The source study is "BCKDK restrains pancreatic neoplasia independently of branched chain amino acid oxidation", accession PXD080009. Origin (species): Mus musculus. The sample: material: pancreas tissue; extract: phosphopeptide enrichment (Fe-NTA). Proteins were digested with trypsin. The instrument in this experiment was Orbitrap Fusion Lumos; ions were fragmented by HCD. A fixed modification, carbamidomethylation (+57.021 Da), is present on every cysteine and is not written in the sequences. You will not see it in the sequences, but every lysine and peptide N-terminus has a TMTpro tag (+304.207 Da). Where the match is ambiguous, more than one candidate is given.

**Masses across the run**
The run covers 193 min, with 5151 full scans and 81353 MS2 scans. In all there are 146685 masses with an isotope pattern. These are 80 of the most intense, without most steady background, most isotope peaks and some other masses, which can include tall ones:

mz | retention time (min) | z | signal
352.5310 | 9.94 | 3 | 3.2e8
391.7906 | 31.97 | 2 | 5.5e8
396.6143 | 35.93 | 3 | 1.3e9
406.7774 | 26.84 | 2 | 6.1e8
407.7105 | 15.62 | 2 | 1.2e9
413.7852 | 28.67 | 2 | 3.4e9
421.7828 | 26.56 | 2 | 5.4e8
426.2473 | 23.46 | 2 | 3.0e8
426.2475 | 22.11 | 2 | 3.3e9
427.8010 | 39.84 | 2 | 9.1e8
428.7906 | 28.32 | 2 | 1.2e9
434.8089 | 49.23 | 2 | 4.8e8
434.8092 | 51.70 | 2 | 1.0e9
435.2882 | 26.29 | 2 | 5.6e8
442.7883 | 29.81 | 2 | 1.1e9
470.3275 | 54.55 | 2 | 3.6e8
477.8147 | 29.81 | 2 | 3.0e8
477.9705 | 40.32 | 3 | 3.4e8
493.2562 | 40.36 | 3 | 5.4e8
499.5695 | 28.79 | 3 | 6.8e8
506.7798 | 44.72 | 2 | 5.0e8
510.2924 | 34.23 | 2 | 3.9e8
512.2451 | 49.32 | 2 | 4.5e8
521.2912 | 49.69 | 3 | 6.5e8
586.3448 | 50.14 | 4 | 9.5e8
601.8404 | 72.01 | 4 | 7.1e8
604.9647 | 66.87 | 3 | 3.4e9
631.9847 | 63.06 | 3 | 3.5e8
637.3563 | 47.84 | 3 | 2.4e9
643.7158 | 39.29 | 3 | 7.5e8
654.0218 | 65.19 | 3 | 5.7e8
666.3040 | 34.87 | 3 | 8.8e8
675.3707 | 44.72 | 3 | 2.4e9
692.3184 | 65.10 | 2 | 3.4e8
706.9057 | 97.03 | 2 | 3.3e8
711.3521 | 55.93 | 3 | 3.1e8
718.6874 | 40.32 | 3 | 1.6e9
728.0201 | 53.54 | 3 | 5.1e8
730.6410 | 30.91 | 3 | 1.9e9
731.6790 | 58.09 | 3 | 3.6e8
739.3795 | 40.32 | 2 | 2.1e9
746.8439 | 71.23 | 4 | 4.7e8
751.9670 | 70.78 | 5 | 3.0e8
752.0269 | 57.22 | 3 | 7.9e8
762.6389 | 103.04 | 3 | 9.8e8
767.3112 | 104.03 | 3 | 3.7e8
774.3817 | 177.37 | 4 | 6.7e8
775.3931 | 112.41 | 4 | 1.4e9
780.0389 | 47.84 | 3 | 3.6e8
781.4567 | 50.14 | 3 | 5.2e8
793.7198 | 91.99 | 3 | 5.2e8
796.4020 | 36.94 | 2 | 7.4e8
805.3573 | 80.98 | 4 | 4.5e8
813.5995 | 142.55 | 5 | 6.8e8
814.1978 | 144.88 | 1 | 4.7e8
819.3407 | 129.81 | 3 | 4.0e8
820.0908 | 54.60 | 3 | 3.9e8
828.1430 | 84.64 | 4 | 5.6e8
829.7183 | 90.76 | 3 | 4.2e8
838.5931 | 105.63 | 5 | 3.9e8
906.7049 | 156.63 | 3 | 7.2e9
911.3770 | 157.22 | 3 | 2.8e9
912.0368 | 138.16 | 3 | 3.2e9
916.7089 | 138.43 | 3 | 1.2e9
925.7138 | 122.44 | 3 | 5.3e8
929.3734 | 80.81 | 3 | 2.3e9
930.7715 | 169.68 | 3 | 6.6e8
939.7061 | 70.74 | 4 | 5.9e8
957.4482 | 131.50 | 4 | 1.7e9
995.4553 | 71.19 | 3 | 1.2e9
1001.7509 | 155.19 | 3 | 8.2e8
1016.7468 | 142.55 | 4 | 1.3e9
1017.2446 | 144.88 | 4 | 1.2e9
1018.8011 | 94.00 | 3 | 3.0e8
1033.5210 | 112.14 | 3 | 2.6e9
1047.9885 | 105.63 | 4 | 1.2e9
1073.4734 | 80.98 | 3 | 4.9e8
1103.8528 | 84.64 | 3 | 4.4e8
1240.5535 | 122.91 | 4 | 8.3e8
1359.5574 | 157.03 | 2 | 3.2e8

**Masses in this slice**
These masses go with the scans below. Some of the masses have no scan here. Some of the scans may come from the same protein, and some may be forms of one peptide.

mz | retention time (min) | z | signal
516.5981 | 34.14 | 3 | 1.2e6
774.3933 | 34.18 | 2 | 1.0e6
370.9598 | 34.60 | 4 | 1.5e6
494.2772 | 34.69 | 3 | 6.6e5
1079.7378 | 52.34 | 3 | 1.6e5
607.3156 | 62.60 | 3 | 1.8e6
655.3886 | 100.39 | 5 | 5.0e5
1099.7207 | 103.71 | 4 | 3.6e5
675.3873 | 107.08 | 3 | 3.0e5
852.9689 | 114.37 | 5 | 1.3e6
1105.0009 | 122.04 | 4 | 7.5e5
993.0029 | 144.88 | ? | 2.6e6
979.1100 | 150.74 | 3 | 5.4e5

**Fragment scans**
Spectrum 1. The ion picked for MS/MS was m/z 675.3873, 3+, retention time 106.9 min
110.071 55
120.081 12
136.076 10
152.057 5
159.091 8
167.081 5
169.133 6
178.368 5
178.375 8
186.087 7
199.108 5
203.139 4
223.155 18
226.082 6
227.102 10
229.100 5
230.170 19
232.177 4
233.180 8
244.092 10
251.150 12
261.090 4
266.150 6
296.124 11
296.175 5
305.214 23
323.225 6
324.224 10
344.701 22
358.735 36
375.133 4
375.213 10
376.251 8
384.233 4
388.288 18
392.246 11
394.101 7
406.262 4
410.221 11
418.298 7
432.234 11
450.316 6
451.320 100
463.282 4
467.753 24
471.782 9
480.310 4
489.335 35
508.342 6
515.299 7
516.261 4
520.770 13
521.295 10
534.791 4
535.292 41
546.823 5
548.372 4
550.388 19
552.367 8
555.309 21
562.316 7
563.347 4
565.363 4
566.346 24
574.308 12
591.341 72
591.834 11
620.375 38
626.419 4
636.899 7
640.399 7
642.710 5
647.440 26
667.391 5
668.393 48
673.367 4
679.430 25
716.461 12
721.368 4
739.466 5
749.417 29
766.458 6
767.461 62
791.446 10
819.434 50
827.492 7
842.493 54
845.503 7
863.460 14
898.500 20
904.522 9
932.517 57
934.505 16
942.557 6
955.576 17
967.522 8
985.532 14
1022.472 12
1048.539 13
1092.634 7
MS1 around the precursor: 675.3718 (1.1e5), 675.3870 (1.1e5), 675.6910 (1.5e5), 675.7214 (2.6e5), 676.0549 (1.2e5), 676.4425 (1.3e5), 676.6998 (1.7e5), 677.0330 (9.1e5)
Suggested sequence: TGQPMIHIYLDK (confidence 99%)
Protein: RNA-binding protein EWS (Ewsr1, Q61545)
Fragment ions: 451.32: y1, 566.35: y2, 679.43: y3, 842.49: y4, 955.58: y5, 1092.63: y6, 546.82: y6++, 521.30: y10+++, 406.26: b1, 463.28: b2, 591.34: b3, 819.43: b5, 932.52: b6, 535.29: b7++, 591.83: b8++, 673.37: b9++, 563.35: a3, 904.52: a6, 110.07: H immonium, 136.08: Y immonium, 305.21: cleaved tag

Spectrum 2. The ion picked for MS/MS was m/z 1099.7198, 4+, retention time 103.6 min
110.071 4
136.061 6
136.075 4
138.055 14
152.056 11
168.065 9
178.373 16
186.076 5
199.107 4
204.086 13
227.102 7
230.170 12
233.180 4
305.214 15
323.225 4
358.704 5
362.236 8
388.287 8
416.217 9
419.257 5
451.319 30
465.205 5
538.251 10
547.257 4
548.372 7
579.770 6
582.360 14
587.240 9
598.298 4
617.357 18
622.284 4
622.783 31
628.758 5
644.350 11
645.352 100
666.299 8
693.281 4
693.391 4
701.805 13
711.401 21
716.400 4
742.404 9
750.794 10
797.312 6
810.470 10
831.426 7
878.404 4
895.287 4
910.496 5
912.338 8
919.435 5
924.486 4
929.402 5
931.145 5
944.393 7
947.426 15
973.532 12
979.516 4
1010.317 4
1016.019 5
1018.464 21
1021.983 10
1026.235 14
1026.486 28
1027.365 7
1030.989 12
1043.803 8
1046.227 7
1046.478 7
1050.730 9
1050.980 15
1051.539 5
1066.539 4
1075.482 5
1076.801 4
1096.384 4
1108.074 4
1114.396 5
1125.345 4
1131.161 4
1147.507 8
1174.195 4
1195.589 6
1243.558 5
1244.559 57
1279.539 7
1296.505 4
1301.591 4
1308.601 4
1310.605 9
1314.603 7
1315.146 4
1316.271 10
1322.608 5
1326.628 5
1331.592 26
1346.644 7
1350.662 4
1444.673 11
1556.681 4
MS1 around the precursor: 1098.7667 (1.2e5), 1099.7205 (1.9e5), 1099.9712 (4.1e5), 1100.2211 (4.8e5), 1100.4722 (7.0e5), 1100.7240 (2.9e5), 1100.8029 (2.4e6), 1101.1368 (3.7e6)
Suggested sequence: GRES[Phospho]DEDT[Phospho]EDAS[Phospho]ETDLAKHDEEDYVEMK (confidence 65%); or GRES[Phospho]DEDT[Phospho]EDASET[Phospho]DLAKHDEEDYVEMK (confidence 30%)
Protein: Sin3 histone deacetylase corepressor complex component SDS3 (Suds3, Q8BR65)
Fragment ions (top candidate): 451.32: y1, 582.36: y2, 711.40: y3, 810.47: y4, 973.53: y5, 1346.64: y8, 1016.02: y11++, 1051.54: y12++, 1108.07: y13++, 362.24: b1, 929.40: b5, 465.21: b5++, 587.24: b7++, 693.39: y3-H2O, 1315.15: y17-H3PO4++, 1350.66: y18-H3PO4++, 716.40: b4-H3PO4, 358.70: b4-H3PO4++, 831.43: b5-H3PO4, 416.22: b5-H3PO4++, 538.25: b7-H3PO4++, 628.76: b8-H3PO4++, 693.28: b9-H3PO4++, 750.79: b10-H3PO4++, 110.07: H immonium, 136.08: Y immonium, 305.21: cleaved tag

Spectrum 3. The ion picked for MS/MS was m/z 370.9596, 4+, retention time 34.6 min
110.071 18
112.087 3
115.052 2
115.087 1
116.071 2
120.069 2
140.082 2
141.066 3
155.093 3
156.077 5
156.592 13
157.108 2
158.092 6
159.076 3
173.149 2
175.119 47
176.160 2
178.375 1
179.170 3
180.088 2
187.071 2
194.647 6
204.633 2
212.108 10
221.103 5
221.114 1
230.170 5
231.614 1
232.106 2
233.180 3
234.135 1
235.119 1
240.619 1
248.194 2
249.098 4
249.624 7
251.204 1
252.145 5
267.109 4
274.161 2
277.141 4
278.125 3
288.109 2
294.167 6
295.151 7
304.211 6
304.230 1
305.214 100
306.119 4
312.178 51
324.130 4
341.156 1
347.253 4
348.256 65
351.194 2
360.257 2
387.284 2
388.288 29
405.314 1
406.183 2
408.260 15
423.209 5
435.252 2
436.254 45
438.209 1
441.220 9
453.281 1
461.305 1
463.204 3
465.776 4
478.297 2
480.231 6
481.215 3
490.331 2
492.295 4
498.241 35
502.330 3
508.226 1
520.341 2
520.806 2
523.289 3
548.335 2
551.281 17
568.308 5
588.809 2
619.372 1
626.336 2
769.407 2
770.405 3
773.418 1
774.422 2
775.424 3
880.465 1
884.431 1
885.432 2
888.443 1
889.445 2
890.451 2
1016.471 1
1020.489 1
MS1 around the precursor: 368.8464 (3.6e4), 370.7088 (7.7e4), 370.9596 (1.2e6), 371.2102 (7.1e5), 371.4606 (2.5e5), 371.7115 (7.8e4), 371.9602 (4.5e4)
Suggested sequence: MDKGEHR (confidence 99%)
Protein: RNA-binding protein EWS (Ewsr1, Q61545)
Fragment ions: 175.12: y1, 312.18: y2, 156.59: y2++, 441.22: y3, 221.11: y3++, 498.24: y4, 249.62: y4++, 465.78: y5++, 523.29: y6++, 436.25: b1, 551.28: b2, 492.30: b3++, 520.81: b4++, 157.11: y1-H2O, 158.09: y1-NH3, 294.17: y2-H2O, 295.15: y2-NH3, 423.21: y3-H2O, 212.11: y3-H2O++, 480.23: y4-H2O, 481.22: y4-NH3, 240.62: y4-H2O++, 408.26: a1, 159.08: internal GE-CO, 187.07: internal GE, 249.10: internal EH-H2O, 267.11: internal EH, 306.12: internal GEH-H2O, 324.13: internal GEH, 490.33: internal KG, 520.34: internal DK-CO, 548.34: internal DK, 619.37: internal KGE, 110.07: H immonium, 112.09: R-NH3 immonium, 305.21: cleaved tag

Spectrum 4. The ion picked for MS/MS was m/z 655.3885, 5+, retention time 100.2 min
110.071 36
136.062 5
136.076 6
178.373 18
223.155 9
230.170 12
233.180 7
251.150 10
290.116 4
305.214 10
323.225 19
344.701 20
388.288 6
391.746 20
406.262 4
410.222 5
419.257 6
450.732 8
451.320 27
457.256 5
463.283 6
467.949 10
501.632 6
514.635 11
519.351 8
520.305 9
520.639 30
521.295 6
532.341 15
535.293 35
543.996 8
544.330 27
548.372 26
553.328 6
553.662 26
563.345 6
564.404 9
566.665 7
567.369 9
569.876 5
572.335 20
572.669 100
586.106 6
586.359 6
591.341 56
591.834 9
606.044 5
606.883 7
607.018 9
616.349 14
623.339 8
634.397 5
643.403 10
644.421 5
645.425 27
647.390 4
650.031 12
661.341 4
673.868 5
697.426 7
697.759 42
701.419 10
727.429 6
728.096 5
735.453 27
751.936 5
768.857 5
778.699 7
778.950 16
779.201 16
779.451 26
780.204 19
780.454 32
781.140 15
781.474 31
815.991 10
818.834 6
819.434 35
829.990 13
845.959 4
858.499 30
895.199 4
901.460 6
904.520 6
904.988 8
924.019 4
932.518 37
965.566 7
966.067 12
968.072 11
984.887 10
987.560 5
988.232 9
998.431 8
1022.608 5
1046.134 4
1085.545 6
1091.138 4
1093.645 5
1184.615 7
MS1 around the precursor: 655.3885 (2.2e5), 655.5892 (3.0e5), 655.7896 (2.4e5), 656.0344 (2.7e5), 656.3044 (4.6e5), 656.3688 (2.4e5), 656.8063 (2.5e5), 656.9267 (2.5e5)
Relative to scan 1, this peptide measures about 1248.77 Da heavier. Shared peaks include scan 1's b1, b2, b3, b5, b6, b7++, b8++ and y1.
Suggested sequence: TGQPMIHIYLDKETGKPK (confidence 99%)
Protein: RNA-binding protein EWS (Ewsr1, Q61545)
Fragment ions: 451.32: y1, 548.37: y2, 519.35: y4++, 569.88: y5++, 634.40: y6++, 567.37: y7+++, 643.40: y9+++, 1046.13: y10++, 697.76: y10+++, 735.45: y11+++, 781.14: y12+++, 818.83: y13+++, 406.26: b1, 463.28: b2, 591.34: b3, 819.43: b5, 932.52: b6, 535.29: b7++, 591.83: b8++, 563.35: a3, 904.52: a6, 110.07: H immonium, 136.08: Y immonium, 305.21: cleaved tag, 781.47: y12+++ 13C

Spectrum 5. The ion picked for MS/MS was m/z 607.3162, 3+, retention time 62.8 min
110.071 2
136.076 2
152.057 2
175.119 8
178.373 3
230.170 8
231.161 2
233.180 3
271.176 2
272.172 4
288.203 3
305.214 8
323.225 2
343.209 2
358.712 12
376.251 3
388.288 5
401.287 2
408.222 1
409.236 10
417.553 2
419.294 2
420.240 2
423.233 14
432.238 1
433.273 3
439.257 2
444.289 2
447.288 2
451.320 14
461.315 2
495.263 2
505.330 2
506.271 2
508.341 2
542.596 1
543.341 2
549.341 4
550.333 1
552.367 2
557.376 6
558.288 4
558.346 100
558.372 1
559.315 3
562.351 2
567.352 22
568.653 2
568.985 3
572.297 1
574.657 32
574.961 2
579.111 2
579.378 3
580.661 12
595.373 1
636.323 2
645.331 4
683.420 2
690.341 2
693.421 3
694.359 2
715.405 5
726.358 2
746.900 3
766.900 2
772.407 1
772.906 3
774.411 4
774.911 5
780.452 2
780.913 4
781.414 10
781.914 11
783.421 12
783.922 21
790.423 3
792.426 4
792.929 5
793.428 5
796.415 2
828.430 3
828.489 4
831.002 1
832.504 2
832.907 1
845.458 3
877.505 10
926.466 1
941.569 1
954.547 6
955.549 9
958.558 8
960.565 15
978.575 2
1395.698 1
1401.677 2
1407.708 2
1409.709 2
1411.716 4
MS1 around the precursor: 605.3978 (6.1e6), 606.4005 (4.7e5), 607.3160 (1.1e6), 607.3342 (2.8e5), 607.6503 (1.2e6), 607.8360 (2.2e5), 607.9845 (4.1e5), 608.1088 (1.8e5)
Suggested sequence: RWS[Phospho]EPSNQK (confidence 99%)
Protein: Phosphatidate phosphatase LPIN3 (Lpin3, Q99PI4)
Fragment ions: 451.32: y1, 579.38: y2, 693.42: y3, 780.45: y4, 877.51: y5, 439.26: y5++, 461.32: b1, 231.16: b1++, 562.35: y2-NH3, 495.26: y6-NH3++, 358.71: b3-H3PO4++, 845.46: b4-H3PO4, 423.23: b4-H3PO4++, 572.30: b7-H3PO4++, 636.32: b8-H3PO4++, 574.66: parent-H3PO4+++, 305.21: cleaved tag

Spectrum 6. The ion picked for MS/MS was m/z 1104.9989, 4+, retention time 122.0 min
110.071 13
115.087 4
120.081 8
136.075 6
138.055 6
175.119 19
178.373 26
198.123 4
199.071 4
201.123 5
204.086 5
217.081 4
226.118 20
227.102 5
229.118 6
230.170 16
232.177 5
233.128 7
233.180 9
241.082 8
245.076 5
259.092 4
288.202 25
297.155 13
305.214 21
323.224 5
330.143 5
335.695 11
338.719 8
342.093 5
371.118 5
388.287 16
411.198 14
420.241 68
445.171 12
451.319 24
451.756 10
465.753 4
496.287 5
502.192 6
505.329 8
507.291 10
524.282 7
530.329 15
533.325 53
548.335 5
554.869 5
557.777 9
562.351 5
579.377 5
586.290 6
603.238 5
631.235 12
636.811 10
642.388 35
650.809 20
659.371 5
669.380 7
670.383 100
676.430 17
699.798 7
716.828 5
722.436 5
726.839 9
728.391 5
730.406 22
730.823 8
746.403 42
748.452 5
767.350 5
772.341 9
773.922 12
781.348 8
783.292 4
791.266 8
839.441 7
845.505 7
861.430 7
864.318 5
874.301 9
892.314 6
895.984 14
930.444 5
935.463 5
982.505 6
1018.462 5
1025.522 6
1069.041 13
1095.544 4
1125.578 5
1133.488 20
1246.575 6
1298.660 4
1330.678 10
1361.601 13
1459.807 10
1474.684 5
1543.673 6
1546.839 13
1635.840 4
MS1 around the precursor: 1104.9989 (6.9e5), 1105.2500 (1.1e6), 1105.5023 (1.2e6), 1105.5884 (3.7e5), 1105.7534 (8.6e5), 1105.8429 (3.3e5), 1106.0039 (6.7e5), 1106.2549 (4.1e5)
Suggested sequence: DIHPYS[Phospho]DGECTPQANLSSGDLMSPKS[Phospho]DSELELR (confidence 98%)
Protein: Phosphatidate phosphatase LPIN3 (Lpin3, Q99PI4)
Fragment ions: 175.12: y1, 288.20: y2, 530.33: y4, 659.37: y5, 746.40: y6, 861.43: y7, 420.24: b1, 533.33: b2, 670.38: b3, 335.70: b3++, 465.75: b5++, 699.80: b9++, 728.39: y6-H2O, 930.44: y8-H3PO4, 1459.81: y10-H3PO4, 730.41: y10-H3PO4++, 1546.84: y11-H3PO4, 773.92: y11-H3PO4++, 839.44: y12-H3PO4++, 895.98: y13-H3PO4++, 1025.52: y16-H3PO4++, 1069.04: y17-H3PO4++, 1125.58: y18-H3PO4++, 1330.68: y22-H3PO4++, 557.78: b7-H3PO4++, 586.29: b8-H3PO4++, 650.81: b9-H3PO4++, 730.82: b10-H3PO4++, 781.35: b11-H3PO4++, 505.33: a2, 642.39: a3, 198.12: internal PQ-CO, 199.07: internal SE-H2O, 201.12: internal LS, 217.08: internal SE, 226.12: internal PQ, 229.12: internal DL, 297.16: internal PQA, 411.20: internal PQAN, 524.28: internal PQANL, 110.07: H immonium, 136.08: Y immonium, 305.21: cleaved tag

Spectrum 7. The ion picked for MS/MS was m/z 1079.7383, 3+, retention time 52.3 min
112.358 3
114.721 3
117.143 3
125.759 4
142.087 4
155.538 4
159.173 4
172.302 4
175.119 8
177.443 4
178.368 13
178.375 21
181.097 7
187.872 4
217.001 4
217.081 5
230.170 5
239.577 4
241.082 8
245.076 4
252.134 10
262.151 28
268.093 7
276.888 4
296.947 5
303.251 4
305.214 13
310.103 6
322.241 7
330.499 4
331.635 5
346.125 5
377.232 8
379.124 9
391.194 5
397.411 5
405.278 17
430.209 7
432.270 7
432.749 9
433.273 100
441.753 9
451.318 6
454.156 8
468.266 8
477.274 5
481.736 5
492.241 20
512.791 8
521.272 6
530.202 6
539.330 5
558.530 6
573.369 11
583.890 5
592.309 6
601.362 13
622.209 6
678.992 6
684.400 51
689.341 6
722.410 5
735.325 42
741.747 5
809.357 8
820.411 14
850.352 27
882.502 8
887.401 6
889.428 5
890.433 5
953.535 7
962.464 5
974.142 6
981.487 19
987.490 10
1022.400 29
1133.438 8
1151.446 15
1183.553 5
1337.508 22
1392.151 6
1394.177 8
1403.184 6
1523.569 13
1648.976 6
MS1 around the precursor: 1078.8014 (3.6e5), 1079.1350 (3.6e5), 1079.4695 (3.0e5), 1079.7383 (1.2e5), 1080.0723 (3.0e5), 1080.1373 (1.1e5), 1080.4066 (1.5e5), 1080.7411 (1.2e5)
Suggested sequence: QPAT[Phospho]PTAAES[Phospho]S[Phospho]EGEGEEGDDGGETESR (confidence 98%)
Protein: ATPase WRNIP1 (Wrnip1, Q91XU0)
Fragment ions: 175.12: y1, 262.15: y2, 391.19: y3, 492.24: y4, 735.33: y7, 850.35: y8, 1022.40: y10, 1151.45: y11, 1337.51: y13, 1523.57: y15, 433.27: b1, 601.36: b3, 1133.44: y11-H2O, 684.40: b4-H3PO4, 882.50: b6-H3PO4, 962.46: b6-H2O, 953.54: b7-H3PO4, 405.28: a1, 573.37: a3, 217.08: internal ES, 305.21: cleaved tag

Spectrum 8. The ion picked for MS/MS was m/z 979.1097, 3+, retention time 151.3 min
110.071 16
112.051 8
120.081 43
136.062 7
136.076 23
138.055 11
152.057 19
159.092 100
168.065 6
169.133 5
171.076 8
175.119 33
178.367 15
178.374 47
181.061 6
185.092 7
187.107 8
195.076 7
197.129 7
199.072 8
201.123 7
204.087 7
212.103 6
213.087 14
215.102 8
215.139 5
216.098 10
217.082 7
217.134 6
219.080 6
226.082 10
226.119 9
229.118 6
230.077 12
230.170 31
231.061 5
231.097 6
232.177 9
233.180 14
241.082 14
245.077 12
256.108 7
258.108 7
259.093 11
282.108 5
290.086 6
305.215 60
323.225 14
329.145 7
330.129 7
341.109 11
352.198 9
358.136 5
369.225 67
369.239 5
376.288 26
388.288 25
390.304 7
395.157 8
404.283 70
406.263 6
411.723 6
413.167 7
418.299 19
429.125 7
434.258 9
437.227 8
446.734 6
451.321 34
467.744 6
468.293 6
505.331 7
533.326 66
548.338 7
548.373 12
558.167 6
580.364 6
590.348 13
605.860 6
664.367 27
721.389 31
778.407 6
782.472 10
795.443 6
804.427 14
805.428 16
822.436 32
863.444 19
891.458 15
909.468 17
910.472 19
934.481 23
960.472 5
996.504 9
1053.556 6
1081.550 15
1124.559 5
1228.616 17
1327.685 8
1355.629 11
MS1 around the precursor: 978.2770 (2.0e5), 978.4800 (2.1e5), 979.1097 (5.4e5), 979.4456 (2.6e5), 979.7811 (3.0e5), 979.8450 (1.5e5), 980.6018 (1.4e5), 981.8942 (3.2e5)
Suggested sequence: LGDSGEAFFVQELDS[Phospho]DEEDVPPR (confidence 90%)
Protein: Phosphatidate phosphatase LPIN3 (Lpin3, Q99PI4)
Fragment ions: 175.12: y1, 369.23: y3, 468.29: y4, 418.30: b1, 590.35: b3, 863.44: b6, 934.48: b7, 1081.55: b8, 1228.62: b9, 1327.69: b10, 352.20: y3-NH3, 390.30: a1, 1053.56: a8, 120.08: F immonium, 305.22: cleaved tag

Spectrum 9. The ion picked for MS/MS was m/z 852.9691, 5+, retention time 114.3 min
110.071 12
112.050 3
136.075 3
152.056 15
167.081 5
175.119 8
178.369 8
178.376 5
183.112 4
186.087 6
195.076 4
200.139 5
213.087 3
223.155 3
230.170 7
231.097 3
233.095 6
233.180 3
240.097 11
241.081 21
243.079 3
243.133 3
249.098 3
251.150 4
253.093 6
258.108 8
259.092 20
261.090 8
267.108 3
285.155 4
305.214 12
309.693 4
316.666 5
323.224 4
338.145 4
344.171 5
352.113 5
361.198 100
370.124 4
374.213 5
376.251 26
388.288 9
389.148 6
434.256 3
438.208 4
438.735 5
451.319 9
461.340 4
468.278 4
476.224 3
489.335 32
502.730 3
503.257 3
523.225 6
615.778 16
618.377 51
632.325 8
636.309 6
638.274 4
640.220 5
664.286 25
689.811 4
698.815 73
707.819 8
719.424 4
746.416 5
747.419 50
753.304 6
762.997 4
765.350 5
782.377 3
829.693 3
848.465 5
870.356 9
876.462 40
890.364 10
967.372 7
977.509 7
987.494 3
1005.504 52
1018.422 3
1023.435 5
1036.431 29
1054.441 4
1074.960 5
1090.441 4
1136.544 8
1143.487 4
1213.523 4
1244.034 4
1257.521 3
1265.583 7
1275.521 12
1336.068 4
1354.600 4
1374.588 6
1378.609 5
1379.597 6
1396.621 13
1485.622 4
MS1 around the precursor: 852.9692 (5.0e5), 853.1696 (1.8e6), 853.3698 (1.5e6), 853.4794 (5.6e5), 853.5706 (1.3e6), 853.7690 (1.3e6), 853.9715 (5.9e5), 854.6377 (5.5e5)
Suggested sequence: ALEEEEMEQVGQAEHLEEEHDPS[Phospho]PEEQDRDWR (confidence 99%)
Protein: Golgi integral membrane protein 4 (Golim4, Q8BXA1)
Fragment ions: 175.12: y1, 361.20: y2, 476.22: y3, 632.33: y4, 316.67: y4++, 438.21: y6++, 502.73: y7++, 615.78: y9++, 376.25: b1, 489.34: b2, 618.38: b3, 747.42: b4, 876.46: b5, 1005.50: b6, 1136.54: b7, 1265.58: b8, 344.17: y2-NH3, 1213.52: y9-NH3, 1396.62: y11-H3PO4, 698.82: y11-H3PO4++, 1018.42: y16-H3PO4++, 1074.96: y17-H3PO4++, 1143.49: y18-H3PO4++, 1336.07: y22-H3PO4++, 987.49: b6-H2O, 461.34: a2, 719.42: a4, 848.47: a5, 977.51: a6, 186.09: internal GQ, 213.09: internal DP, 223.16: internal HL-CO, 231.10: internal EE-CO, 233.10: internal EM-CO, 240.10: internal EQ-H2O, 241.08: internal EE-H2O, 243.08: internal EM-H2O, 243.13: internal LE, 249.10: internal EH-H2O, 251.15: internal HL, 253.09: internal HD, 258.11: internal EQ, 259.09: internal EE, 261.09: internal EM, 267.11: internal EH, 285.16: internal QVG, 338.15: internal AEH, 389.15: internal MEQ, 110.07: H immonium, 305.21: cleaved tag

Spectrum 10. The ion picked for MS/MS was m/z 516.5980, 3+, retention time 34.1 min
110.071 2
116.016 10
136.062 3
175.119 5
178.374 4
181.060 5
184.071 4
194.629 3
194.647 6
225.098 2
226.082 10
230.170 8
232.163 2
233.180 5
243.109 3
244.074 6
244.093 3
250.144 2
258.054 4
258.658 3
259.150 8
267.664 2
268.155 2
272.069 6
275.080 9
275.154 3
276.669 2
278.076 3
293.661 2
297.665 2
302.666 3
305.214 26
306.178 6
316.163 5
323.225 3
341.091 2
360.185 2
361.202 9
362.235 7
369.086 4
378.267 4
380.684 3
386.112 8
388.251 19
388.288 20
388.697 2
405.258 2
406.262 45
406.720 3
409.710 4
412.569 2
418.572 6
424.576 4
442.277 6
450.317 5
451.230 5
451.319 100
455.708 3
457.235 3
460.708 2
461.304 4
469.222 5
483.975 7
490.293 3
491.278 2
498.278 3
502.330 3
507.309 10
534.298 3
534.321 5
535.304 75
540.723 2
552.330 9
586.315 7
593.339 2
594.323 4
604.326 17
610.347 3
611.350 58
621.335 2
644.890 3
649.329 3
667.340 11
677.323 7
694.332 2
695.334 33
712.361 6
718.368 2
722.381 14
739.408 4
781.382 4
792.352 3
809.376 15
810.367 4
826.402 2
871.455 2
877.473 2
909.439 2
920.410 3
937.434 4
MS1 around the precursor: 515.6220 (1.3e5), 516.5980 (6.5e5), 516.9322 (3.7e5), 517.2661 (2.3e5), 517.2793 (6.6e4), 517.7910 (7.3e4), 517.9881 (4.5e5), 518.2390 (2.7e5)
Suggested sequence: TECNQCK (confidence 99%)
Protein: RNA-binding protein EWS (Ewsr1, Q61545)
Fragment ions: 451.32: y1, 611.35: y2, 306.18: y2++, 739.41: y3, 406.26: b1, 535.30: b2, 695.33: b3, 809.38: b4, 937.43: b5, 593.34: y2-H2O, 594.32: y2-NH3, 297.67: y2-NH3++, 722.38: y3-NH3, 677.32: b3-H2O, 792.35: b4-NH3, 920.41: b5-NH3, 378.27: a1, 507.31: a2, 667.34: a3, 781.38: a4, 909.44: a5, 243.11: internal NQ, 275.08: internal CN, 305.21: cleaved tag

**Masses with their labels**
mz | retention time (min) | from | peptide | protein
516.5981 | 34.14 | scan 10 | TECNQCK | Ewsr1
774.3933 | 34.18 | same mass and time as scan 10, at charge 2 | TECNQCK | Ewsr1
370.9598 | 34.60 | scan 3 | MDKGEHR | Ewsr1
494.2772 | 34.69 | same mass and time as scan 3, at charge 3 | MDKGEHR | Ewsr1
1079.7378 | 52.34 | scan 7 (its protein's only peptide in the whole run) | QPAT[Phospho]PTAAES[Phospho]S[Phospho]EGEGEEGDDGGETESR | Wrnip1 (rests on one peptide)
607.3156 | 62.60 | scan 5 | RWS[Phospho]EPSNQK | Lpin3
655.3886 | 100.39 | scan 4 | TGQPMIHIYLDKETGKPK | Ewsr1
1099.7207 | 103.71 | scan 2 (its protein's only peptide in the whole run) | GRES[Phospho]DEDT[Phospho]EDAS[Phospho]ETDLAKHDEEDYVEMK (site uncertain) | Suds3 (rests on one peptide)
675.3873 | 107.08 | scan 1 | TGQPMIHIYLDK | Ewsr1
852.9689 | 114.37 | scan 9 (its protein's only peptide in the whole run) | ALEEEEMEQVGQAEHLEEEHDPS[Phospho]PEEQDRDWR | Golim4 (rests on one peptide)
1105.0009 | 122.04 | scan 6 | DIHPYS[Phospho]DGECTPQANLSSGDLMSPKS[Phospho]DSELELR | Lpin3
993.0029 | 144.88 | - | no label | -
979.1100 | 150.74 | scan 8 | LGDSGEAFFVQELDS[Phospho]DEEDVPPR | Lpin3

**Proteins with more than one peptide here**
- Scans 1, 3, 4 and 10: 4 peptides of RNA-binding protein EWS (Ewsr1, Q61545). These scans cover residues 392-409, 537-543 and 641-647 of its 655 residues.
- Scans 5, 6 and 8: 3 peptides of Phosphatidate phosphatase LPIN3 (Lpin3, Q99PI4). These scans cover residues 80-102, 193-225 and 406-414 of its 848 residues.